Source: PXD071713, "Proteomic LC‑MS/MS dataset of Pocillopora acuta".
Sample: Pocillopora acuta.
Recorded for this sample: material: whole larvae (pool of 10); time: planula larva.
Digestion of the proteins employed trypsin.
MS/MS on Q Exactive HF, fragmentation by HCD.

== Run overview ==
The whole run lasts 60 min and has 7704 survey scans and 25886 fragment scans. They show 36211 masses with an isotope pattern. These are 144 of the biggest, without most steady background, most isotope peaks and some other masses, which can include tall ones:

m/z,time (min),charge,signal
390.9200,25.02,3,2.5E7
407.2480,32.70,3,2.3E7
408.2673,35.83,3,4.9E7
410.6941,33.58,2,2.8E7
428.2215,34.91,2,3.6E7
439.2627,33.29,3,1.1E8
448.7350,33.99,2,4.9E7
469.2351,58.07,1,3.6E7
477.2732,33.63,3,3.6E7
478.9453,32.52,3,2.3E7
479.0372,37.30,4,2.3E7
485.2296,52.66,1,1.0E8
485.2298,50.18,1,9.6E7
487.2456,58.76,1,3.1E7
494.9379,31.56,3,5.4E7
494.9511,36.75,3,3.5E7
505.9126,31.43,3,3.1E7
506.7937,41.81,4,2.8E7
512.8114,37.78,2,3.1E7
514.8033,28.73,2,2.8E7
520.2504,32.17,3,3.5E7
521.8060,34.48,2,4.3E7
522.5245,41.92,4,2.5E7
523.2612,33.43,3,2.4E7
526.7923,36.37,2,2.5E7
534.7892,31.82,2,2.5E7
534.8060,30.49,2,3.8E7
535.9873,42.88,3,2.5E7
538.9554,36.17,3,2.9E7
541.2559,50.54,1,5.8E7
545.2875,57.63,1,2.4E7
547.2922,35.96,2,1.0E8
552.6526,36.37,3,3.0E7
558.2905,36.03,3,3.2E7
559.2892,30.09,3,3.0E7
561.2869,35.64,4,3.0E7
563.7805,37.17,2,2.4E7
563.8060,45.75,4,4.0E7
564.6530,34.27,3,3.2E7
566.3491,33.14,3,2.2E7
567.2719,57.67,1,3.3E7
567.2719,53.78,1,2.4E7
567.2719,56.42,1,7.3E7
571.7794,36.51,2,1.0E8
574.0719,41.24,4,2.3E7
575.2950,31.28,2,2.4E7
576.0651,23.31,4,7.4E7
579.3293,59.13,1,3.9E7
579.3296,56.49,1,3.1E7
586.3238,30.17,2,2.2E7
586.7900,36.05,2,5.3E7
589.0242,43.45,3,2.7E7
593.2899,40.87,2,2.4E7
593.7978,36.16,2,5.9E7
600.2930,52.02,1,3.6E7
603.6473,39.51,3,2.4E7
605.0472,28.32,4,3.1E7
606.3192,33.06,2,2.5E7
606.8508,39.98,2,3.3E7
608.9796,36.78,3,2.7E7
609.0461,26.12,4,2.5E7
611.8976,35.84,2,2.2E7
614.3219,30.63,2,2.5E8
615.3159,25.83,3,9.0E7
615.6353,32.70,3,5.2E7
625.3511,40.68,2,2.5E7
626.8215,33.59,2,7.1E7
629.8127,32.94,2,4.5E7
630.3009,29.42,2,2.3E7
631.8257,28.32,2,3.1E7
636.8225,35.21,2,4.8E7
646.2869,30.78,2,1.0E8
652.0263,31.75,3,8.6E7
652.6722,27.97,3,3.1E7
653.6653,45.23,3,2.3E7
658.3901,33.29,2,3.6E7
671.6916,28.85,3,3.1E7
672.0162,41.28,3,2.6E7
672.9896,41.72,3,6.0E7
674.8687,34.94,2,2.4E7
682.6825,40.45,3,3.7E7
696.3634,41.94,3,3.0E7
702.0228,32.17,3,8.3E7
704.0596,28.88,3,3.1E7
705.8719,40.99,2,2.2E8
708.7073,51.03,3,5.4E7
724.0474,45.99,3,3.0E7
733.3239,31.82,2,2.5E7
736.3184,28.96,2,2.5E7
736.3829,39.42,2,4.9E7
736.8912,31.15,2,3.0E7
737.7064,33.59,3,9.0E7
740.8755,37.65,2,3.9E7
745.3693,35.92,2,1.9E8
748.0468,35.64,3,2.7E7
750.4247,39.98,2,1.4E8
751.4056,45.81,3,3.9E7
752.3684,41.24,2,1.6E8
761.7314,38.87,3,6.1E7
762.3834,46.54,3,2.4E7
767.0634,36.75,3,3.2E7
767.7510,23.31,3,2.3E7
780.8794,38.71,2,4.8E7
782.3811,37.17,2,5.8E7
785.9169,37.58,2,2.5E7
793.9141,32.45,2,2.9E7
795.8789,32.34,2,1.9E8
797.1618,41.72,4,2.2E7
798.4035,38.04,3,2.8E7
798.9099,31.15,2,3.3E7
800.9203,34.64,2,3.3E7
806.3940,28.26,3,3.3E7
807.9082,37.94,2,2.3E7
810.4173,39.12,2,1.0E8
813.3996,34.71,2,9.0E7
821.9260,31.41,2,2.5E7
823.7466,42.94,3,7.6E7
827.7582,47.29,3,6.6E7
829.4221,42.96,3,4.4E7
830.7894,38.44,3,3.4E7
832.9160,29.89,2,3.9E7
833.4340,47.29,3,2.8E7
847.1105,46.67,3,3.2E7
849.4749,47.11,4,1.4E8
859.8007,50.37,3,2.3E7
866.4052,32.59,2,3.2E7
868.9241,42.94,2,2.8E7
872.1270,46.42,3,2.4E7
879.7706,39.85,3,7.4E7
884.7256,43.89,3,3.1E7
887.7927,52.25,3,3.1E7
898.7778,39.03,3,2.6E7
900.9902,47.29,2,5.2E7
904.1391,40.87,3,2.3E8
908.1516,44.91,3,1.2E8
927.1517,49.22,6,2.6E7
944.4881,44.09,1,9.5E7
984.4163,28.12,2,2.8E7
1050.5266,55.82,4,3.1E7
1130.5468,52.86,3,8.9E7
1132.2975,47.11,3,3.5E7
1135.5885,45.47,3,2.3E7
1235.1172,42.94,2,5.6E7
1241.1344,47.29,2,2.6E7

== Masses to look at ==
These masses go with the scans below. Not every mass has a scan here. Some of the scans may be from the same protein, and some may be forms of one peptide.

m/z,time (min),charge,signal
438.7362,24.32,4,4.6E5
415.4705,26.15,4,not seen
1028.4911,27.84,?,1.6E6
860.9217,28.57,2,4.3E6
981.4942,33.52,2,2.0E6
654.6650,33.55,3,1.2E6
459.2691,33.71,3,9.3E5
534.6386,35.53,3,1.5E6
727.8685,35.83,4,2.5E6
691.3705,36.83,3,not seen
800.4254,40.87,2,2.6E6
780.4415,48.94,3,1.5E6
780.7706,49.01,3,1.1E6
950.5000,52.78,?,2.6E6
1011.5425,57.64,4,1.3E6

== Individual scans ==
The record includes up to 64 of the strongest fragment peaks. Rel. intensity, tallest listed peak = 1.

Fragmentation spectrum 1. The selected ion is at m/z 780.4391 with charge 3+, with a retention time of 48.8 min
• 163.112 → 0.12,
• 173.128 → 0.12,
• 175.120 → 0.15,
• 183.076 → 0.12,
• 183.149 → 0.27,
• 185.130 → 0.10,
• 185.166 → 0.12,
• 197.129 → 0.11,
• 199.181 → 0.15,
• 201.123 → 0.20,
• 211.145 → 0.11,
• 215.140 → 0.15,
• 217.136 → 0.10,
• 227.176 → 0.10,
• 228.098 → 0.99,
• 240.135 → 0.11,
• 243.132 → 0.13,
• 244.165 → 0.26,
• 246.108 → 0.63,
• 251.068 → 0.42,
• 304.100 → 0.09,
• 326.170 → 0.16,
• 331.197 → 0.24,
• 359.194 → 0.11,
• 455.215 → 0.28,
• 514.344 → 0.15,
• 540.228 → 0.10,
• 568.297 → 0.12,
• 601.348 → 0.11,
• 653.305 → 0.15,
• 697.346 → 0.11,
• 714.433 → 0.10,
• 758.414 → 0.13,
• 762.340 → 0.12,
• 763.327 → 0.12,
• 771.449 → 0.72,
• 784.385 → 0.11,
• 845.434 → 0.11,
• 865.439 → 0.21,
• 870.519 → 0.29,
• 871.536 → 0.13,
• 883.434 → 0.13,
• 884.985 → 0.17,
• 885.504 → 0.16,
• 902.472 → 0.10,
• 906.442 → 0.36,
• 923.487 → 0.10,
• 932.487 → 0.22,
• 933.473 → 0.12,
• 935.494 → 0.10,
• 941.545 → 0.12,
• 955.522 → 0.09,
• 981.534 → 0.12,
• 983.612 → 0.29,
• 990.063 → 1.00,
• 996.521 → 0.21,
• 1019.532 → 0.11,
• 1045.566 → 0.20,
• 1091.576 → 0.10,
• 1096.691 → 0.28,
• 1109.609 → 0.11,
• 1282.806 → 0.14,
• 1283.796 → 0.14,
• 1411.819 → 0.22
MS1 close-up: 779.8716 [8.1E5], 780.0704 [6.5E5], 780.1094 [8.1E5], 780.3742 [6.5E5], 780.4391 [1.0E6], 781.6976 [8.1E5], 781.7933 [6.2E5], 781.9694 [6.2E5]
Putative peptide: SSAIPLDEIESVILVGGGTRVPK isolated at M+2 (99%)
Protein: Hypoxia up-regulated protein 1 (pdam_00001830, A0A3M6TNM7, Pocillopora damicornis)
Peaks accounted for:
990.06	y19++
228.10	b3-H2O
771.45	y8
246.11	b3
870.52	y9
983.61	y10
455.22	internal-PLDE
1096.69	y11
183.15	internal-IP-CO
244.17	y2
331.20	a4
1411.82	y14
884.99	y17++
326.17	internal-PLD
199.18	internal-IL-CO
1282.81	y13
568.30	internal-PLDEI
941.55	y18++
981.53	y19-NH3++
197.13	internal-VP
697.35	internal-PLDEIE
359.19	b4
211.15	internal-IP
714.43	y7
227.18	internal-IL
185.13	internal-AI

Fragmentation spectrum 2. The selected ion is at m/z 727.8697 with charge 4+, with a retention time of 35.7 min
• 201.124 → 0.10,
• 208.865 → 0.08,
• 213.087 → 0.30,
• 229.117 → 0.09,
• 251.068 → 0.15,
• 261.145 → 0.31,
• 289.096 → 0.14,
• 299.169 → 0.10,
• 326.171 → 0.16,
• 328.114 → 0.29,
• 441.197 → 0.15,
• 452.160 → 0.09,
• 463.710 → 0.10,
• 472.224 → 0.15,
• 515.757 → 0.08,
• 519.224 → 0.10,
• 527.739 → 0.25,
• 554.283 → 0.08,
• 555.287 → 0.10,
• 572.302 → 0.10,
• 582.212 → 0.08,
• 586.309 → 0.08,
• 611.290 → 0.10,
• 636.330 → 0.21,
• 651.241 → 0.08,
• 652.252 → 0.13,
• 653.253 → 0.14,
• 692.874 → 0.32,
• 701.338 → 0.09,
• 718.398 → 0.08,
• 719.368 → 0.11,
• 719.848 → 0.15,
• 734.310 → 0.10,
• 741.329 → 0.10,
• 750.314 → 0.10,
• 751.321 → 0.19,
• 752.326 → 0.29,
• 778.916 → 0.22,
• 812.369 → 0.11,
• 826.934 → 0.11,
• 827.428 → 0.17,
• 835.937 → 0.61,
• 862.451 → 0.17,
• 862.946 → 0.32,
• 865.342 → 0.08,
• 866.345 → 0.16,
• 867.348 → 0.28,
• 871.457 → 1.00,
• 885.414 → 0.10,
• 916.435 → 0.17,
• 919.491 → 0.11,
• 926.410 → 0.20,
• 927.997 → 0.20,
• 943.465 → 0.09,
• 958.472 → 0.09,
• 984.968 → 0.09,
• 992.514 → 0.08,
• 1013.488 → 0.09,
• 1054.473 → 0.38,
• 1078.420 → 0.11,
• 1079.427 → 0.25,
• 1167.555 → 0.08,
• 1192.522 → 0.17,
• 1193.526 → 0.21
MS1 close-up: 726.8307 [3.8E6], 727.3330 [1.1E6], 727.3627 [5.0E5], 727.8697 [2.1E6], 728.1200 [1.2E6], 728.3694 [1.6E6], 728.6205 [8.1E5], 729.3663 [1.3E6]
Putative peptide: AGAFEHQANQIANTAIQLANAGGNTNRR (90%)
Protein: Vinculin (pdam_00004077, A0A3M6UC49, Pocillopora damicornis)
Peaks accounted for:
871.46	y17++
835.94	y16++
1054.47	b10
692.87	y13++
862.95	y17-NH3++
527.74	b10++
778.92	y15++
636.33	y12++
926.41	b9
928.00	y18++
862.45	y17-H2O++
827.43	y8-H2O
919.49	y18-NH3++
812.37	b8
826.93	y16-H2O++
519.22	b10-NH3++
572.30	y11++
299.17	internal-IAN
463.71	b9++
741.33	b7
611.29	b12-NH3++
1013.49	y10-NH3
1167.56	b11
515.76	y10++

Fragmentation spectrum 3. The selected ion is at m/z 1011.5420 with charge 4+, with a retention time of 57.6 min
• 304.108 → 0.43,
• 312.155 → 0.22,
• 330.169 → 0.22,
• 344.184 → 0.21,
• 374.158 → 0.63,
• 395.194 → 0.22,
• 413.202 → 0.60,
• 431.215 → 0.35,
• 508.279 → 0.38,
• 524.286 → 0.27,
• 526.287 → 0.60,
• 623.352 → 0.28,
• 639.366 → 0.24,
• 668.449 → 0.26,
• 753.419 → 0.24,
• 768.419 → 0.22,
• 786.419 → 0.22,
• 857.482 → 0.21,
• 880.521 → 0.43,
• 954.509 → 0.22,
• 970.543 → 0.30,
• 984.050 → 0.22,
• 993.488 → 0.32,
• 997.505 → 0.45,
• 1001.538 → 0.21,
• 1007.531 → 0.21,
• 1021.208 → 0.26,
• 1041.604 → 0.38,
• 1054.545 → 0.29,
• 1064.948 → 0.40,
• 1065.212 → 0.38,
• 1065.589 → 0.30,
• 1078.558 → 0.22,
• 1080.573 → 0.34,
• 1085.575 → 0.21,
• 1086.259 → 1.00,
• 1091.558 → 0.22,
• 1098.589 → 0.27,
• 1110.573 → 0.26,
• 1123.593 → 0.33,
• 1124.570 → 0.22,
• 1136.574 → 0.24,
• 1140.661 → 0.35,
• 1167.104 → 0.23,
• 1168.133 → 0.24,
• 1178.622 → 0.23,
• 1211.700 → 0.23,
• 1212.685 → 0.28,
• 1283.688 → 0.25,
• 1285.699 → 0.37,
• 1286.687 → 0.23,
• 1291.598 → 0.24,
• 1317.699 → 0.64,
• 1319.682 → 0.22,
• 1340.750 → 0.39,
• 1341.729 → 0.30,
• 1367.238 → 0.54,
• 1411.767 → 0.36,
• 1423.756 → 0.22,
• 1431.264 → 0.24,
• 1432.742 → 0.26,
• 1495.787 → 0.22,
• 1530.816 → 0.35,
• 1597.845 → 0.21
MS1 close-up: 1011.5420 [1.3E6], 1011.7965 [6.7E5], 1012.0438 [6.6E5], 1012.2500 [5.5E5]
Putative peptide: TIESILEPVAQQVSTLIILHEEAEDGKAM[Oxidation]PDLALPVR isolated at M+1 (90%)
Protein: Vinculin (pdam_00004077, A0A3M6UC49, Pocillopora damicornis)
Peaks accounted for:
1086.26	y30+++
1317.70	y24++
413.20	b4-H2O
526.29	b5-H2O
1367.24	y25++
997.51	y18++
880.52	y8
1285.70	y24-CH4SO++
1530.82	y28++
431.22	b4
1080.57	y10-H2O
623.35	internal-PVAQQV
1098.59	y10
524.29	internal-PVAQQ
668.45	y6
1110.57	y20++
1283.69	y12
639.37	b6-H2O
1431.26	y26++
1167.10	y21++
330.17	internal-IES
1495.79	b14
312.16	internal-IES-H2O
954.51	y26+++
786.42	b7
768.42	b7-H2O
344.18	b3

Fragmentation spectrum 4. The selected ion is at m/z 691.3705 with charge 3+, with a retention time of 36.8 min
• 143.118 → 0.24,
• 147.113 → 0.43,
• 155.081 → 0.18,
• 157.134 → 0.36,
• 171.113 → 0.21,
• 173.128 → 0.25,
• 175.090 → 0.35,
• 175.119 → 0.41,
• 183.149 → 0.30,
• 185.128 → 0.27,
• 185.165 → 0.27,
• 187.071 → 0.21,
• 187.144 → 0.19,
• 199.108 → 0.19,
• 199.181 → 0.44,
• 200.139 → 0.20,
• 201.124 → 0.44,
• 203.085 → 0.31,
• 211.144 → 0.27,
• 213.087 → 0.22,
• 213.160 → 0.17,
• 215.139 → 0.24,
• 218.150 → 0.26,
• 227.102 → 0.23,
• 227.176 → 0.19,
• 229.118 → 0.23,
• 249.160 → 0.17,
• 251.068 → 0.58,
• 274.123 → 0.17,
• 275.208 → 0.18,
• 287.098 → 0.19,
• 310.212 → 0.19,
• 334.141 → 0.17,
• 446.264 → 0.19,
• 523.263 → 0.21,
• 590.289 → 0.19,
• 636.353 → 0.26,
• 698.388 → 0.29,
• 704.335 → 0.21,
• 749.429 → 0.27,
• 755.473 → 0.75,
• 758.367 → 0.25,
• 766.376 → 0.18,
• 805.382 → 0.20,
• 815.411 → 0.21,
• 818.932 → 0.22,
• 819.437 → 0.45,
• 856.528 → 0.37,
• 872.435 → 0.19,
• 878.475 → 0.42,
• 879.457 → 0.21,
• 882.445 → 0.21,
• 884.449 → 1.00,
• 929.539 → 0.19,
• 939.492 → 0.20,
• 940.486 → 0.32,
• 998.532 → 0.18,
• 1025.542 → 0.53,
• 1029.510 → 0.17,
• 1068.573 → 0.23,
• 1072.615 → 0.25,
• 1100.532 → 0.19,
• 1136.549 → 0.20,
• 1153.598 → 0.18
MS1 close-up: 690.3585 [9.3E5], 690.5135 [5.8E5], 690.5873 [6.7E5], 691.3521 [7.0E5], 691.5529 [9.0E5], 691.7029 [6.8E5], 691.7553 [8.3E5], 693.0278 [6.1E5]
Putative peptide: MAAAKDNLGQCITPLVIDAK (90%)
Protein: Vinculin (pdam_00004077, A0A3M6UC49, Pocillopora damicornis)
Peaks accounted for:
755.47	y7
201.12	y2-NH3
147.11	y1
856.53	y8
175.09	a2
203.09	b2
218.15	y2
1072.62	y10
815.41	b8
200.14	y2-H2O
446.26	y4
310.21	internal-PLV
872.44	b9
274.12	b3
Probable co-eluting peptide: DNGAFELIQGYR, charge 2, m/z 691.84; its peaks: y1 175.12, b3 287.10, y4 523.26, y5 636.35, y7 878.48, y8 1025.54

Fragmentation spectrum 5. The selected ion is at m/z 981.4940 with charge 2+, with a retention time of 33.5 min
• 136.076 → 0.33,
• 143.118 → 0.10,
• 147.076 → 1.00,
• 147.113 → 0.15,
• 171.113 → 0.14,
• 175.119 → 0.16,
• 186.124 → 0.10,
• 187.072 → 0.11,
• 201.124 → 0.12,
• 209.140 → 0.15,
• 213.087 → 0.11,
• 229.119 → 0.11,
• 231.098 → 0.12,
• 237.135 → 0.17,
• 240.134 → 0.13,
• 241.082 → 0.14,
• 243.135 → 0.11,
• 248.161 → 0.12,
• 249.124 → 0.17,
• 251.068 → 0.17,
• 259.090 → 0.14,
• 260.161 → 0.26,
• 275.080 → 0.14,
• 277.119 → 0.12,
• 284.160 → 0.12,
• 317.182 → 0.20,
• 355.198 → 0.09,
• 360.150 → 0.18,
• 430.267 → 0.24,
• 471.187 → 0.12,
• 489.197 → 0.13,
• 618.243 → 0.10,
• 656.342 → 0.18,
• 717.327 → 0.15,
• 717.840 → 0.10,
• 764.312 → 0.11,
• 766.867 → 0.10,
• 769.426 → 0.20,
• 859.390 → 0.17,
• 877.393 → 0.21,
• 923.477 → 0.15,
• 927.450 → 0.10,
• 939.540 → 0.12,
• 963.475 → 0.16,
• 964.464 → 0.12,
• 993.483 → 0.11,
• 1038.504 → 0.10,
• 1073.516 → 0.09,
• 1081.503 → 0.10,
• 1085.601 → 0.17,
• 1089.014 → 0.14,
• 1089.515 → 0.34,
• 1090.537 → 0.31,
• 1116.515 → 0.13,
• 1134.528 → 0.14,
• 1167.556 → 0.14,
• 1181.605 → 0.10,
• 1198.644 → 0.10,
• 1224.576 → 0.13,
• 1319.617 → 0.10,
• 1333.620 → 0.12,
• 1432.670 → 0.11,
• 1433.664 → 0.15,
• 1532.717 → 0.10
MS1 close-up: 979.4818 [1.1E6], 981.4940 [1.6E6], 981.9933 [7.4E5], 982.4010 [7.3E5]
Putative peptide: EFTEEQLKEGQNVIGLQ (99%)
Protein: Transgelin (PMEA_00009078, A0AAU9WPK0, Pocillopora meandrina)
Peaks accounted for:
147.08	y1
260.16	y2
430.27	y4
877.39	b7
317.18	y3
360.15	b3-H2O
249.12	a2
1085.60	y10
859.39	b7-H2O
1433.66	b12
717.33	b12++
1134.53	b9
489.20	b4-H2O
1116.52	b9-H2O
277.12	b2
764.31	b6
243.14	y2-NH3
766.87	b13++
1319.62	b11
618.24	b5-H2O
1532.72	b13

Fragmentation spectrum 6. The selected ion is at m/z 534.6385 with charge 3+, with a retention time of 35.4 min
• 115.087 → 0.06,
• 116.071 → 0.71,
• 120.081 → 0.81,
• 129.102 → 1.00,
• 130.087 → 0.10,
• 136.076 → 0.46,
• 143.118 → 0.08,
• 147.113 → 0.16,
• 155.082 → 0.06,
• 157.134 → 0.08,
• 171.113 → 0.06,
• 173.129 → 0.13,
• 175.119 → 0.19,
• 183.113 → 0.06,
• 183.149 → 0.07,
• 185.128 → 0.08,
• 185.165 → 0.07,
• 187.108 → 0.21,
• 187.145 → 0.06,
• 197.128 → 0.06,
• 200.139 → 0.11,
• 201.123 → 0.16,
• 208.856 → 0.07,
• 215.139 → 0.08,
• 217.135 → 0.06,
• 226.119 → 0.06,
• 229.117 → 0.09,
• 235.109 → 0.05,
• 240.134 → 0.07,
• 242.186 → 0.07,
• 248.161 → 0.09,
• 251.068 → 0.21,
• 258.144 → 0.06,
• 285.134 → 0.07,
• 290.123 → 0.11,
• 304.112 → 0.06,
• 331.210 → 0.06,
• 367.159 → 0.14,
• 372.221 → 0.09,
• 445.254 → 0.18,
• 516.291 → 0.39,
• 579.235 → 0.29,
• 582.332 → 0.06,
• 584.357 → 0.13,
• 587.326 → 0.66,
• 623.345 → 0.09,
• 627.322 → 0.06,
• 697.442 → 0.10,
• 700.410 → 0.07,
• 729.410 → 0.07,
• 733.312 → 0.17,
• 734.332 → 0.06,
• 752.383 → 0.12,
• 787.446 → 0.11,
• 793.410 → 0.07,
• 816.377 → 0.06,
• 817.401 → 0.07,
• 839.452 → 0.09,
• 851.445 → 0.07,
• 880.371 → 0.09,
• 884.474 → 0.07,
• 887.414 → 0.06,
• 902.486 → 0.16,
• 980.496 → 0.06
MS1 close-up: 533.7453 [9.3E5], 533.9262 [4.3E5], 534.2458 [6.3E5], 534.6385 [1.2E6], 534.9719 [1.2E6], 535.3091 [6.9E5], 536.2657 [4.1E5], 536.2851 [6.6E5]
Putative peptide: IKTPFLDSLAANGVR (99%)
Protein: Sulfatase N-terminal domain-containing protein (PMEA_00029125, A0AAU9VWK4, Pocillopora meandrina)
Peaks accounted for:
120.08	immonium F
587.33	y6
516.29	y5
175.12	y1
445.25	y4
902.49	b8
787.45	y8
700.41	y7
242.19	b2
884.47	b8-H2O
331.21	y3

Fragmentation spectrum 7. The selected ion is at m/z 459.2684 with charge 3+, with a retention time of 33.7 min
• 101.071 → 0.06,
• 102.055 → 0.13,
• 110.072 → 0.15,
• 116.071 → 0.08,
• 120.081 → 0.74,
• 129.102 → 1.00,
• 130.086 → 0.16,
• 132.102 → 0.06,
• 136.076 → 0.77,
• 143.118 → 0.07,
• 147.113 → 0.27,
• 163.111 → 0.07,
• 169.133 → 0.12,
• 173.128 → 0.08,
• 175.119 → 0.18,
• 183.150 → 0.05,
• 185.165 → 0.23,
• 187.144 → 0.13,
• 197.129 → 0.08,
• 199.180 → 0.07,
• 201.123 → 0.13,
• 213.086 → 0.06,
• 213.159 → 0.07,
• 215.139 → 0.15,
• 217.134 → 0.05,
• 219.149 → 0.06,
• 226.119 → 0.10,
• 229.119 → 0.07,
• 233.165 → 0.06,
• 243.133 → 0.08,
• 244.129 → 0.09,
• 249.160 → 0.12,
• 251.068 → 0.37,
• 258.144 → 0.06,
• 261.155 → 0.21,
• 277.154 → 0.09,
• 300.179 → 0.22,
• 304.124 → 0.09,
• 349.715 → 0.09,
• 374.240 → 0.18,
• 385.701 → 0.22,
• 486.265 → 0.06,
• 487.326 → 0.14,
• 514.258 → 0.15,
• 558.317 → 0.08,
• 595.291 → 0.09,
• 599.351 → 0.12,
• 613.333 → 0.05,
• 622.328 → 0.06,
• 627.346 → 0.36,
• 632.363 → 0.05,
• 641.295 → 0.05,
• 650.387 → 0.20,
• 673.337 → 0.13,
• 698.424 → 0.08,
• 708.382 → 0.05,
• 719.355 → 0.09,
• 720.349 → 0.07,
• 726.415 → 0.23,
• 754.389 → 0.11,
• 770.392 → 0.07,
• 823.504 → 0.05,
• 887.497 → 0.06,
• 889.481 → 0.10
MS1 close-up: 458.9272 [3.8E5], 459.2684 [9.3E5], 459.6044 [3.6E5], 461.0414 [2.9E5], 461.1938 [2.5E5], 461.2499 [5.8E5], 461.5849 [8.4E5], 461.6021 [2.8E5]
Putative peptide: IDRELVYLLNK (99%)
Protein: Hypoxia up-regulated protein 1 (pdam_00001830, A0A3M6TNM7, Pocillopora damicornis)
Peaks accounted for:
129.10	y1-H2O
136.08	immonium Y
627.35	b5
147.11	y1
726.42	b6
261.16	y2
650.39	y5
374.24	y3
130.09	y1-NH3
514.26	b4
487.33	y4
201.12	a2
102.06	immonium E
599.35	a5
889.48	b7
244.13	y2-NH3
698.42	a6
229.12	b2
486.27	a4

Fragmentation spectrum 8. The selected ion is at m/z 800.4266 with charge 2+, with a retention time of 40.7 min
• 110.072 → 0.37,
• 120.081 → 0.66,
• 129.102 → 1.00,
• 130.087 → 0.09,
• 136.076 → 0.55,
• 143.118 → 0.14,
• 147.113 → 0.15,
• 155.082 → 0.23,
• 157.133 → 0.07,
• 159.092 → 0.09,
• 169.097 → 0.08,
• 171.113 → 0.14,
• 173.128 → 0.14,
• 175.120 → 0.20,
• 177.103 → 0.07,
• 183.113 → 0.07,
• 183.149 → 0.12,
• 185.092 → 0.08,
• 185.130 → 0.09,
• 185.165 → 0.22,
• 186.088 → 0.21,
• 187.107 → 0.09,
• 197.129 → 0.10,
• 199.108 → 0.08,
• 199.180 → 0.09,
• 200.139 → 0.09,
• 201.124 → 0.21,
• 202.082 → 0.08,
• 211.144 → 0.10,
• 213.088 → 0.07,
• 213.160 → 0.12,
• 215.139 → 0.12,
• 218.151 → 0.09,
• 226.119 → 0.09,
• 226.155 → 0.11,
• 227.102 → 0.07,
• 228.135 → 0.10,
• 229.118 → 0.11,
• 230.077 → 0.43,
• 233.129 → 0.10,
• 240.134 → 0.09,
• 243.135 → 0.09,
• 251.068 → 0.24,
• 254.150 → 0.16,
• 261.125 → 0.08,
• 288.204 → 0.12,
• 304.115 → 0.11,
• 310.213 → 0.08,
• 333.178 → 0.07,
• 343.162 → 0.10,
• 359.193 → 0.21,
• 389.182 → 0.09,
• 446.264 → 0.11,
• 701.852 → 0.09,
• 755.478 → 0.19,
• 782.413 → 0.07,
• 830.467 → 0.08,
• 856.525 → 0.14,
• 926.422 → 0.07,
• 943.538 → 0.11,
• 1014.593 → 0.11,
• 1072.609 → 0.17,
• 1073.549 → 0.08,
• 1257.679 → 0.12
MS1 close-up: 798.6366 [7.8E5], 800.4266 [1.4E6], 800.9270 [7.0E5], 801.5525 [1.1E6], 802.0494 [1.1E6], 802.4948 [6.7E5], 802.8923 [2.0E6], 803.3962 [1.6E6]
Compared with scan 4, this peptide measures about 472.25 Da lighter. Recurring here: that scan's y1, y2, y4, y7, y8 and y10. Moved by the same mass: scan 4's b8 to 343.16 (b3 here).
Putative peptide: DNLGQCITPLVIDAK (90%)
Protein: Vinculin (pdam_00004077, A0A3M6UC49, Pocillopora damicornis)
Peaks accounted for:
129.10	y1-H2O
230.08	b2
201.12	y2-NH3
755.48	y7
1072.61	y10
147.11	y1
856.53	y8
1257.68	y12
446.26	y4
343.16	b3
200.14	y2-H2O
218.15	y2
130.09	y1-NH3
202.08	a2
333.18	y3

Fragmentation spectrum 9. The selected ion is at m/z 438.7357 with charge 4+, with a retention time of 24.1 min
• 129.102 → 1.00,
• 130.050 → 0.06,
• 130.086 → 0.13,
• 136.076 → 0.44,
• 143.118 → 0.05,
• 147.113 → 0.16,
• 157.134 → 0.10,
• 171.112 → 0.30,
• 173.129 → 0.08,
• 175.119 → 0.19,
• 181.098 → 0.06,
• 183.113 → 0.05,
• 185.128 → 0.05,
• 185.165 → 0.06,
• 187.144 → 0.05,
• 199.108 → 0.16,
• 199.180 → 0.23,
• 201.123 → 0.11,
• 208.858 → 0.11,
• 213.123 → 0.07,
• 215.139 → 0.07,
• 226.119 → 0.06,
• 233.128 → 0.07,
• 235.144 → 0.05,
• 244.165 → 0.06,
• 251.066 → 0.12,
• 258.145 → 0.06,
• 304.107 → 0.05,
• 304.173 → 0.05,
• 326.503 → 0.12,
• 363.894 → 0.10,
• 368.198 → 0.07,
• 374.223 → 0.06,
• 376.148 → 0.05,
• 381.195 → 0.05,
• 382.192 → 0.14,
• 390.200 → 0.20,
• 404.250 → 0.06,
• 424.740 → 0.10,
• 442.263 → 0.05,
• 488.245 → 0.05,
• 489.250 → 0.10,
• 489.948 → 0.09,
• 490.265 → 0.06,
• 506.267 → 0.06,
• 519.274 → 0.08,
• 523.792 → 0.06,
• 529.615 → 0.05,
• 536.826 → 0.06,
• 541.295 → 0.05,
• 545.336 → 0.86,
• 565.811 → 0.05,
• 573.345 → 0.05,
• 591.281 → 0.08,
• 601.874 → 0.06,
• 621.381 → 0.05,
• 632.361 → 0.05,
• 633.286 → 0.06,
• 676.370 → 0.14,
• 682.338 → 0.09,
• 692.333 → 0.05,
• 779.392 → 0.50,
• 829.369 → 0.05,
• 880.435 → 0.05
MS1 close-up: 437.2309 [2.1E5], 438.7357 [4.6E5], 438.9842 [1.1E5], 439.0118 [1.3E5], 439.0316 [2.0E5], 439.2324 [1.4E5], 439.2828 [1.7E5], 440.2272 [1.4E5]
Putative peptide: LKVYDGVPTPYDKEK (99%)
Protein: Large ribosomal subunit protein uL13 (pdam_00008961, A0A3M6T5V3, Pocillopora damicornis)
Peaks accounted for:
129.10	y1-H2O
779.39	y6
136.08	immonium Y
390.20	y6++
147.11	y1
676.37	b6
130.09	y1-NH3
326.50	y8+++
489.25	y8++
682.34	y5
519.27	y4
633.29	internal-PYDKE
404.25	y3
258.15	y2-H2O
381.20	y6-H2O++
880.44	y7
376.15	internal-PYD

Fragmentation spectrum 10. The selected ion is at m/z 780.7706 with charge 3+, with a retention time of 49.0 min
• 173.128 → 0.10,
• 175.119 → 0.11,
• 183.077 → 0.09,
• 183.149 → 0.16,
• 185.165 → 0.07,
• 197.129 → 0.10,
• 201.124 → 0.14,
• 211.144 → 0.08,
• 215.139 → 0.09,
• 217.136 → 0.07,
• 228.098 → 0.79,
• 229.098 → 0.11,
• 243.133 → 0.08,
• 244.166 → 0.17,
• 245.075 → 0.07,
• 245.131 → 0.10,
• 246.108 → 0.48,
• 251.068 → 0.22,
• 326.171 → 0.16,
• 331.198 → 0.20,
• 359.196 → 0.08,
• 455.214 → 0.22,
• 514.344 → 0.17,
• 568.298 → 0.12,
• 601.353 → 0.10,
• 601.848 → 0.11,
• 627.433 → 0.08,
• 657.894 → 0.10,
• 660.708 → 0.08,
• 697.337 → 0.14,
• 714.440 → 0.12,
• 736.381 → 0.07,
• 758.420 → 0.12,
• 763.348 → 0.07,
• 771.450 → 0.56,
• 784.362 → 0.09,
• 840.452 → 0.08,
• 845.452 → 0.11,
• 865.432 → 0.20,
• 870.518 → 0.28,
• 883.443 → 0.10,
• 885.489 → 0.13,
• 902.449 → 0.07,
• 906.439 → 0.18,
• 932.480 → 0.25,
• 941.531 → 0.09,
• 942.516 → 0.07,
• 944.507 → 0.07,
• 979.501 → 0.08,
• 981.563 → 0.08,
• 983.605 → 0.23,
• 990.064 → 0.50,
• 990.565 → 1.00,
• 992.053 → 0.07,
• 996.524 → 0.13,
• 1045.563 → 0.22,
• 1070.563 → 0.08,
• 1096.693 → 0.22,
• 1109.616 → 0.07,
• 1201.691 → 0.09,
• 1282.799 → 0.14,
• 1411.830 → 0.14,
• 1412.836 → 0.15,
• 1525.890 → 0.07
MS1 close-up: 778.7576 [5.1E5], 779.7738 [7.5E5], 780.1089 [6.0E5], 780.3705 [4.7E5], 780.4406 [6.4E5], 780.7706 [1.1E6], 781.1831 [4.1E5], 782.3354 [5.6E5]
Putative peptide: SSAIPLDEIESVILVGGGTRVPK isolated at M+3 (90%)
Protein: Hypoxia up-regulated protein 1 (pdam_00001830, A0A3M6TNM7, Pocillopora damicornis)
Peaks accounted for:
990.57	y19++ isotope
228.10	b3-H2O
771.45	y8
990.06	y19++
246.11	b3
870.52	y9
983.61	y10
455.21	internal-PLDE
1096.69	y11
331.20	a4
244.17	y2
326.17	internal-PLD
1412.84	y14 isotope
1411.83	y14
1282.80	y13
568.30	internal-PLDEI
941.53	y18++
359.20	b4
981.56	y19-NH3++

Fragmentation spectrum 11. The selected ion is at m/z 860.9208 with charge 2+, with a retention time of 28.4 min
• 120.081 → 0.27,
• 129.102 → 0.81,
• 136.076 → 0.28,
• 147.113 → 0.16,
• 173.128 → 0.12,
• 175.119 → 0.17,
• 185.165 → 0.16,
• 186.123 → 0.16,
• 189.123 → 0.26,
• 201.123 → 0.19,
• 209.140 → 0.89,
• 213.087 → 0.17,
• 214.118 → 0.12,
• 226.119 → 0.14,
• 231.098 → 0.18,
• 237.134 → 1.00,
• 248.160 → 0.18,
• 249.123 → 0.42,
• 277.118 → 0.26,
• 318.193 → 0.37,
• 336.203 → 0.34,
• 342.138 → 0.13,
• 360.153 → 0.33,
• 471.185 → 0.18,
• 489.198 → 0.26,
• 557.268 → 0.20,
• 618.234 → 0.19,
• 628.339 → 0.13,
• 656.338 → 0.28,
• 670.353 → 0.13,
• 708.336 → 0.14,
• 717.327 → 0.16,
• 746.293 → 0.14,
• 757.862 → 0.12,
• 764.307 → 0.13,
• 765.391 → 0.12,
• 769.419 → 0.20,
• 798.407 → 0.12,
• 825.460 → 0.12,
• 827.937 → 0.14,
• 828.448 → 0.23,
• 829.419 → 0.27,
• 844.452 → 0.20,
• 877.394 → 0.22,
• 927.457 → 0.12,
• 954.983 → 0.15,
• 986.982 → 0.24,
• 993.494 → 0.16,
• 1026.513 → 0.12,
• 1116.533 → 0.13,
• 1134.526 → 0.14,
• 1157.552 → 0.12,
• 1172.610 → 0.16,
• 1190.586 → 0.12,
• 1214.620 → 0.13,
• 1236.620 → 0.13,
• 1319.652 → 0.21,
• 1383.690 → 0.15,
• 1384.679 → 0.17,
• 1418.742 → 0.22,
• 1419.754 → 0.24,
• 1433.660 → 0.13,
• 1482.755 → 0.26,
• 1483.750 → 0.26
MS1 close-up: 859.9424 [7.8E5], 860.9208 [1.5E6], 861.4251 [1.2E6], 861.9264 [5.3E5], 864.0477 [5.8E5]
Compared with scan 5, this peptide measures about 241.15 Da lighter. The peaks in common include that scan's b2, b6, b7, b9, b12 and b12++. Moved by the same mass: that scan's y4 to 189.12 (y2 here), y10 to 844.45 (y8 here).
Putative peptide: EFTEEQLKEGQNVIG (99%)
Protein: Transgelin (PMEA_00009078, A0AAU9WPK0, Pocillopora meandrina)
Peaks accounted for:
249.12	a2
360.15	b3-H2O
120.08	immonium F
489.20	b4-H2O
189.12	y2
277.12	b2
877.39	b7
844.45	y8
618.23	b5-H2O
717.33	b12++
746.29	b6-H2O
708.34	b12-H2O++
1134.53	b9
1214.62	y11
1116.53	b9-H2O
1433.66	b12
764.31	b6
757.86	b13-H2O++

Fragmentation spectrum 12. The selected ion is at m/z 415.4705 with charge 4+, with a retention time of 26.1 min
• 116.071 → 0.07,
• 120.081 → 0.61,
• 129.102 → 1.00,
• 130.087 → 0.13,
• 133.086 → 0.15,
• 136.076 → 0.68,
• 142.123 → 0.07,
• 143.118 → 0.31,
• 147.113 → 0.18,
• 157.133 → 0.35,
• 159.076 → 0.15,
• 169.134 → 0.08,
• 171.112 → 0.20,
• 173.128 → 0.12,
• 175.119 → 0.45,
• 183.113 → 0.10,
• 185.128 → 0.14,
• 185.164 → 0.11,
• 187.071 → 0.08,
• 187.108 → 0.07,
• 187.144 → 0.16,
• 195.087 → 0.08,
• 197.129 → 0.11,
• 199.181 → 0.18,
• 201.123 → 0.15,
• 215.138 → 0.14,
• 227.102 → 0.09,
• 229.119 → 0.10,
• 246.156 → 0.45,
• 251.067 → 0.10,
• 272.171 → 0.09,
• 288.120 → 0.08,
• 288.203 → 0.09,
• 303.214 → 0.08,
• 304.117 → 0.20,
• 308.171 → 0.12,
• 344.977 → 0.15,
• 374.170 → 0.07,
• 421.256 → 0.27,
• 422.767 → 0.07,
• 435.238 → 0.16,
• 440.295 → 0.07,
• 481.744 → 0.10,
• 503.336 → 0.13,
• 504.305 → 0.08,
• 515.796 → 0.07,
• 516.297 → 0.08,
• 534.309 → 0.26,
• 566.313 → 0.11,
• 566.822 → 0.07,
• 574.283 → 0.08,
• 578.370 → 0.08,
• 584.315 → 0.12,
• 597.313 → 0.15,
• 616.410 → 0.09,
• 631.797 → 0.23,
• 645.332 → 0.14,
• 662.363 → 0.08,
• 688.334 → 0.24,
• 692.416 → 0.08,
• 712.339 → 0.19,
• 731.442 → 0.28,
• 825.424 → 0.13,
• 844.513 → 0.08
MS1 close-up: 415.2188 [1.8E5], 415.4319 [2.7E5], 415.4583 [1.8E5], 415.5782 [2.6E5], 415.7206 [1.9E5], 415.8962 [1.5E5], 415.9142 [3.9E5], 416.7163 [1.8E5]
Putative peptide: VALLDANHIDHVDAR (99%)
Protein: Dynactin subunit 2 (PMEA_00014363, A0AAU9WZ33, Pocillopora meandrina)
Peaks accounted for:
175.12	y1
246.16	y2
143.12	a2
688.33	y12++
631.80	y11++
171.11	b2
712.34	y6
597.31	y5
825.42	y7
481.74	y8++
574.28	y10++

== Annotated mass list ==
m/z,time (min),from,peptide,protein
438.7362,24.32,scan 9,LKVYDGVPTPYDKEK,Large ribosomal subunit protein uL13 (A0A3M6T5V3)
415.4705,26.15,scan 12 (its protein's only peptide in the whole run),VALLDANHIDHVDAR,Dynactin subunit 2 (A0AAU9WZ33) (rests on one peptide)
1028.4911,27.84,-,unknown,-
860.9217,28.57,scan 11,EFTEEQLKEGQNVIG,Transgelin (A0AAU9WPK0)
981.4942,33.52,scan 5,EFTEEQLKEGQNVIGLQ,Transgelin (A0AAU9WPK0)
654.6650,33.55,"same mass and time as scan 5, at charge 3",EFTEEQLKEGQNVIGLQ,Transgelin (A0AAU9WPK0)
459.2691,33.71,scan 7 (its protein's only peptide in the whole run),IDRELVYLLNK,Hypoxia up-regulated protein 1 (A0A3M6TNM7) (rests on one peptide)
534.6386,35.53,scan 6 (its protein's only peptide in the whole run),IKTPFLDSLAANGVR,Sulfatase N-terminal domain-containing protein (A0AAU9VWK4) (rests on one peptide)
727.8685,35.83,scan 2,AGAFEHQANQIANTAIQLANAGGNTNRR,Vinculin (A0A3M6UC49)
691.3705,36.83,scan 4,MAAAKDNLGQCITPLVIDAK,Vinculin (A0A3M6UC49)
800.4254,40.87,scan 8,DNLGQCITPLVIDAK,Vinculin (A0A3M6UC49)
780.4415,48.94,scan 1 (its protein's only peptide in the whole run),SSAIPLDEIESVILVGGGTRVPK isolated at M+2,Hypoxia up-regulated protein 1 (A0A3M6TNM7) (rests on one peptide)
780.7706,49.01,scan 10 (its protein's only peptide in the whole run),SSAIPLDEIESVILVGGGTRVPK isolated at M+3,Hypoxia up-regulated protein 1 (A0A3M6TNM7) (rests on one peptide)
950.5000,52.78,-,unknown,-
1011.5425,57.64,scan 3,TIESILEPVAQQVSTLIILHEEAEDGKAM[Oxidation]PDLALPVR isolated at M+1,Vinculin (A0A3M6UC49)

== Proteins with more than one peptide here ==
- Scans 1, 7 and 10: 2 peptides of Hypoxia up-regulated protein 1 (pdam_00001830, A0A3M6TNM7, Pocillopora damicornis). These scans cover residues 389-411 and 862-872 of its 1014 residues.
- Scans 2, 3, 4 and 8: 4 peptides of Vinculin (pdam_00004077, A0A3M6UC49, Pocillopora damicornis). These scans cover residues 8-44, 521-548 and 680-699 of its 931 residues.
- Scans 5 and 11: 2 peptides of Transgelin (PMEA_00009078, A0AAU9WPK0, Pocillopora meandrina). These scans cover residues 164-180 of its 207 residues.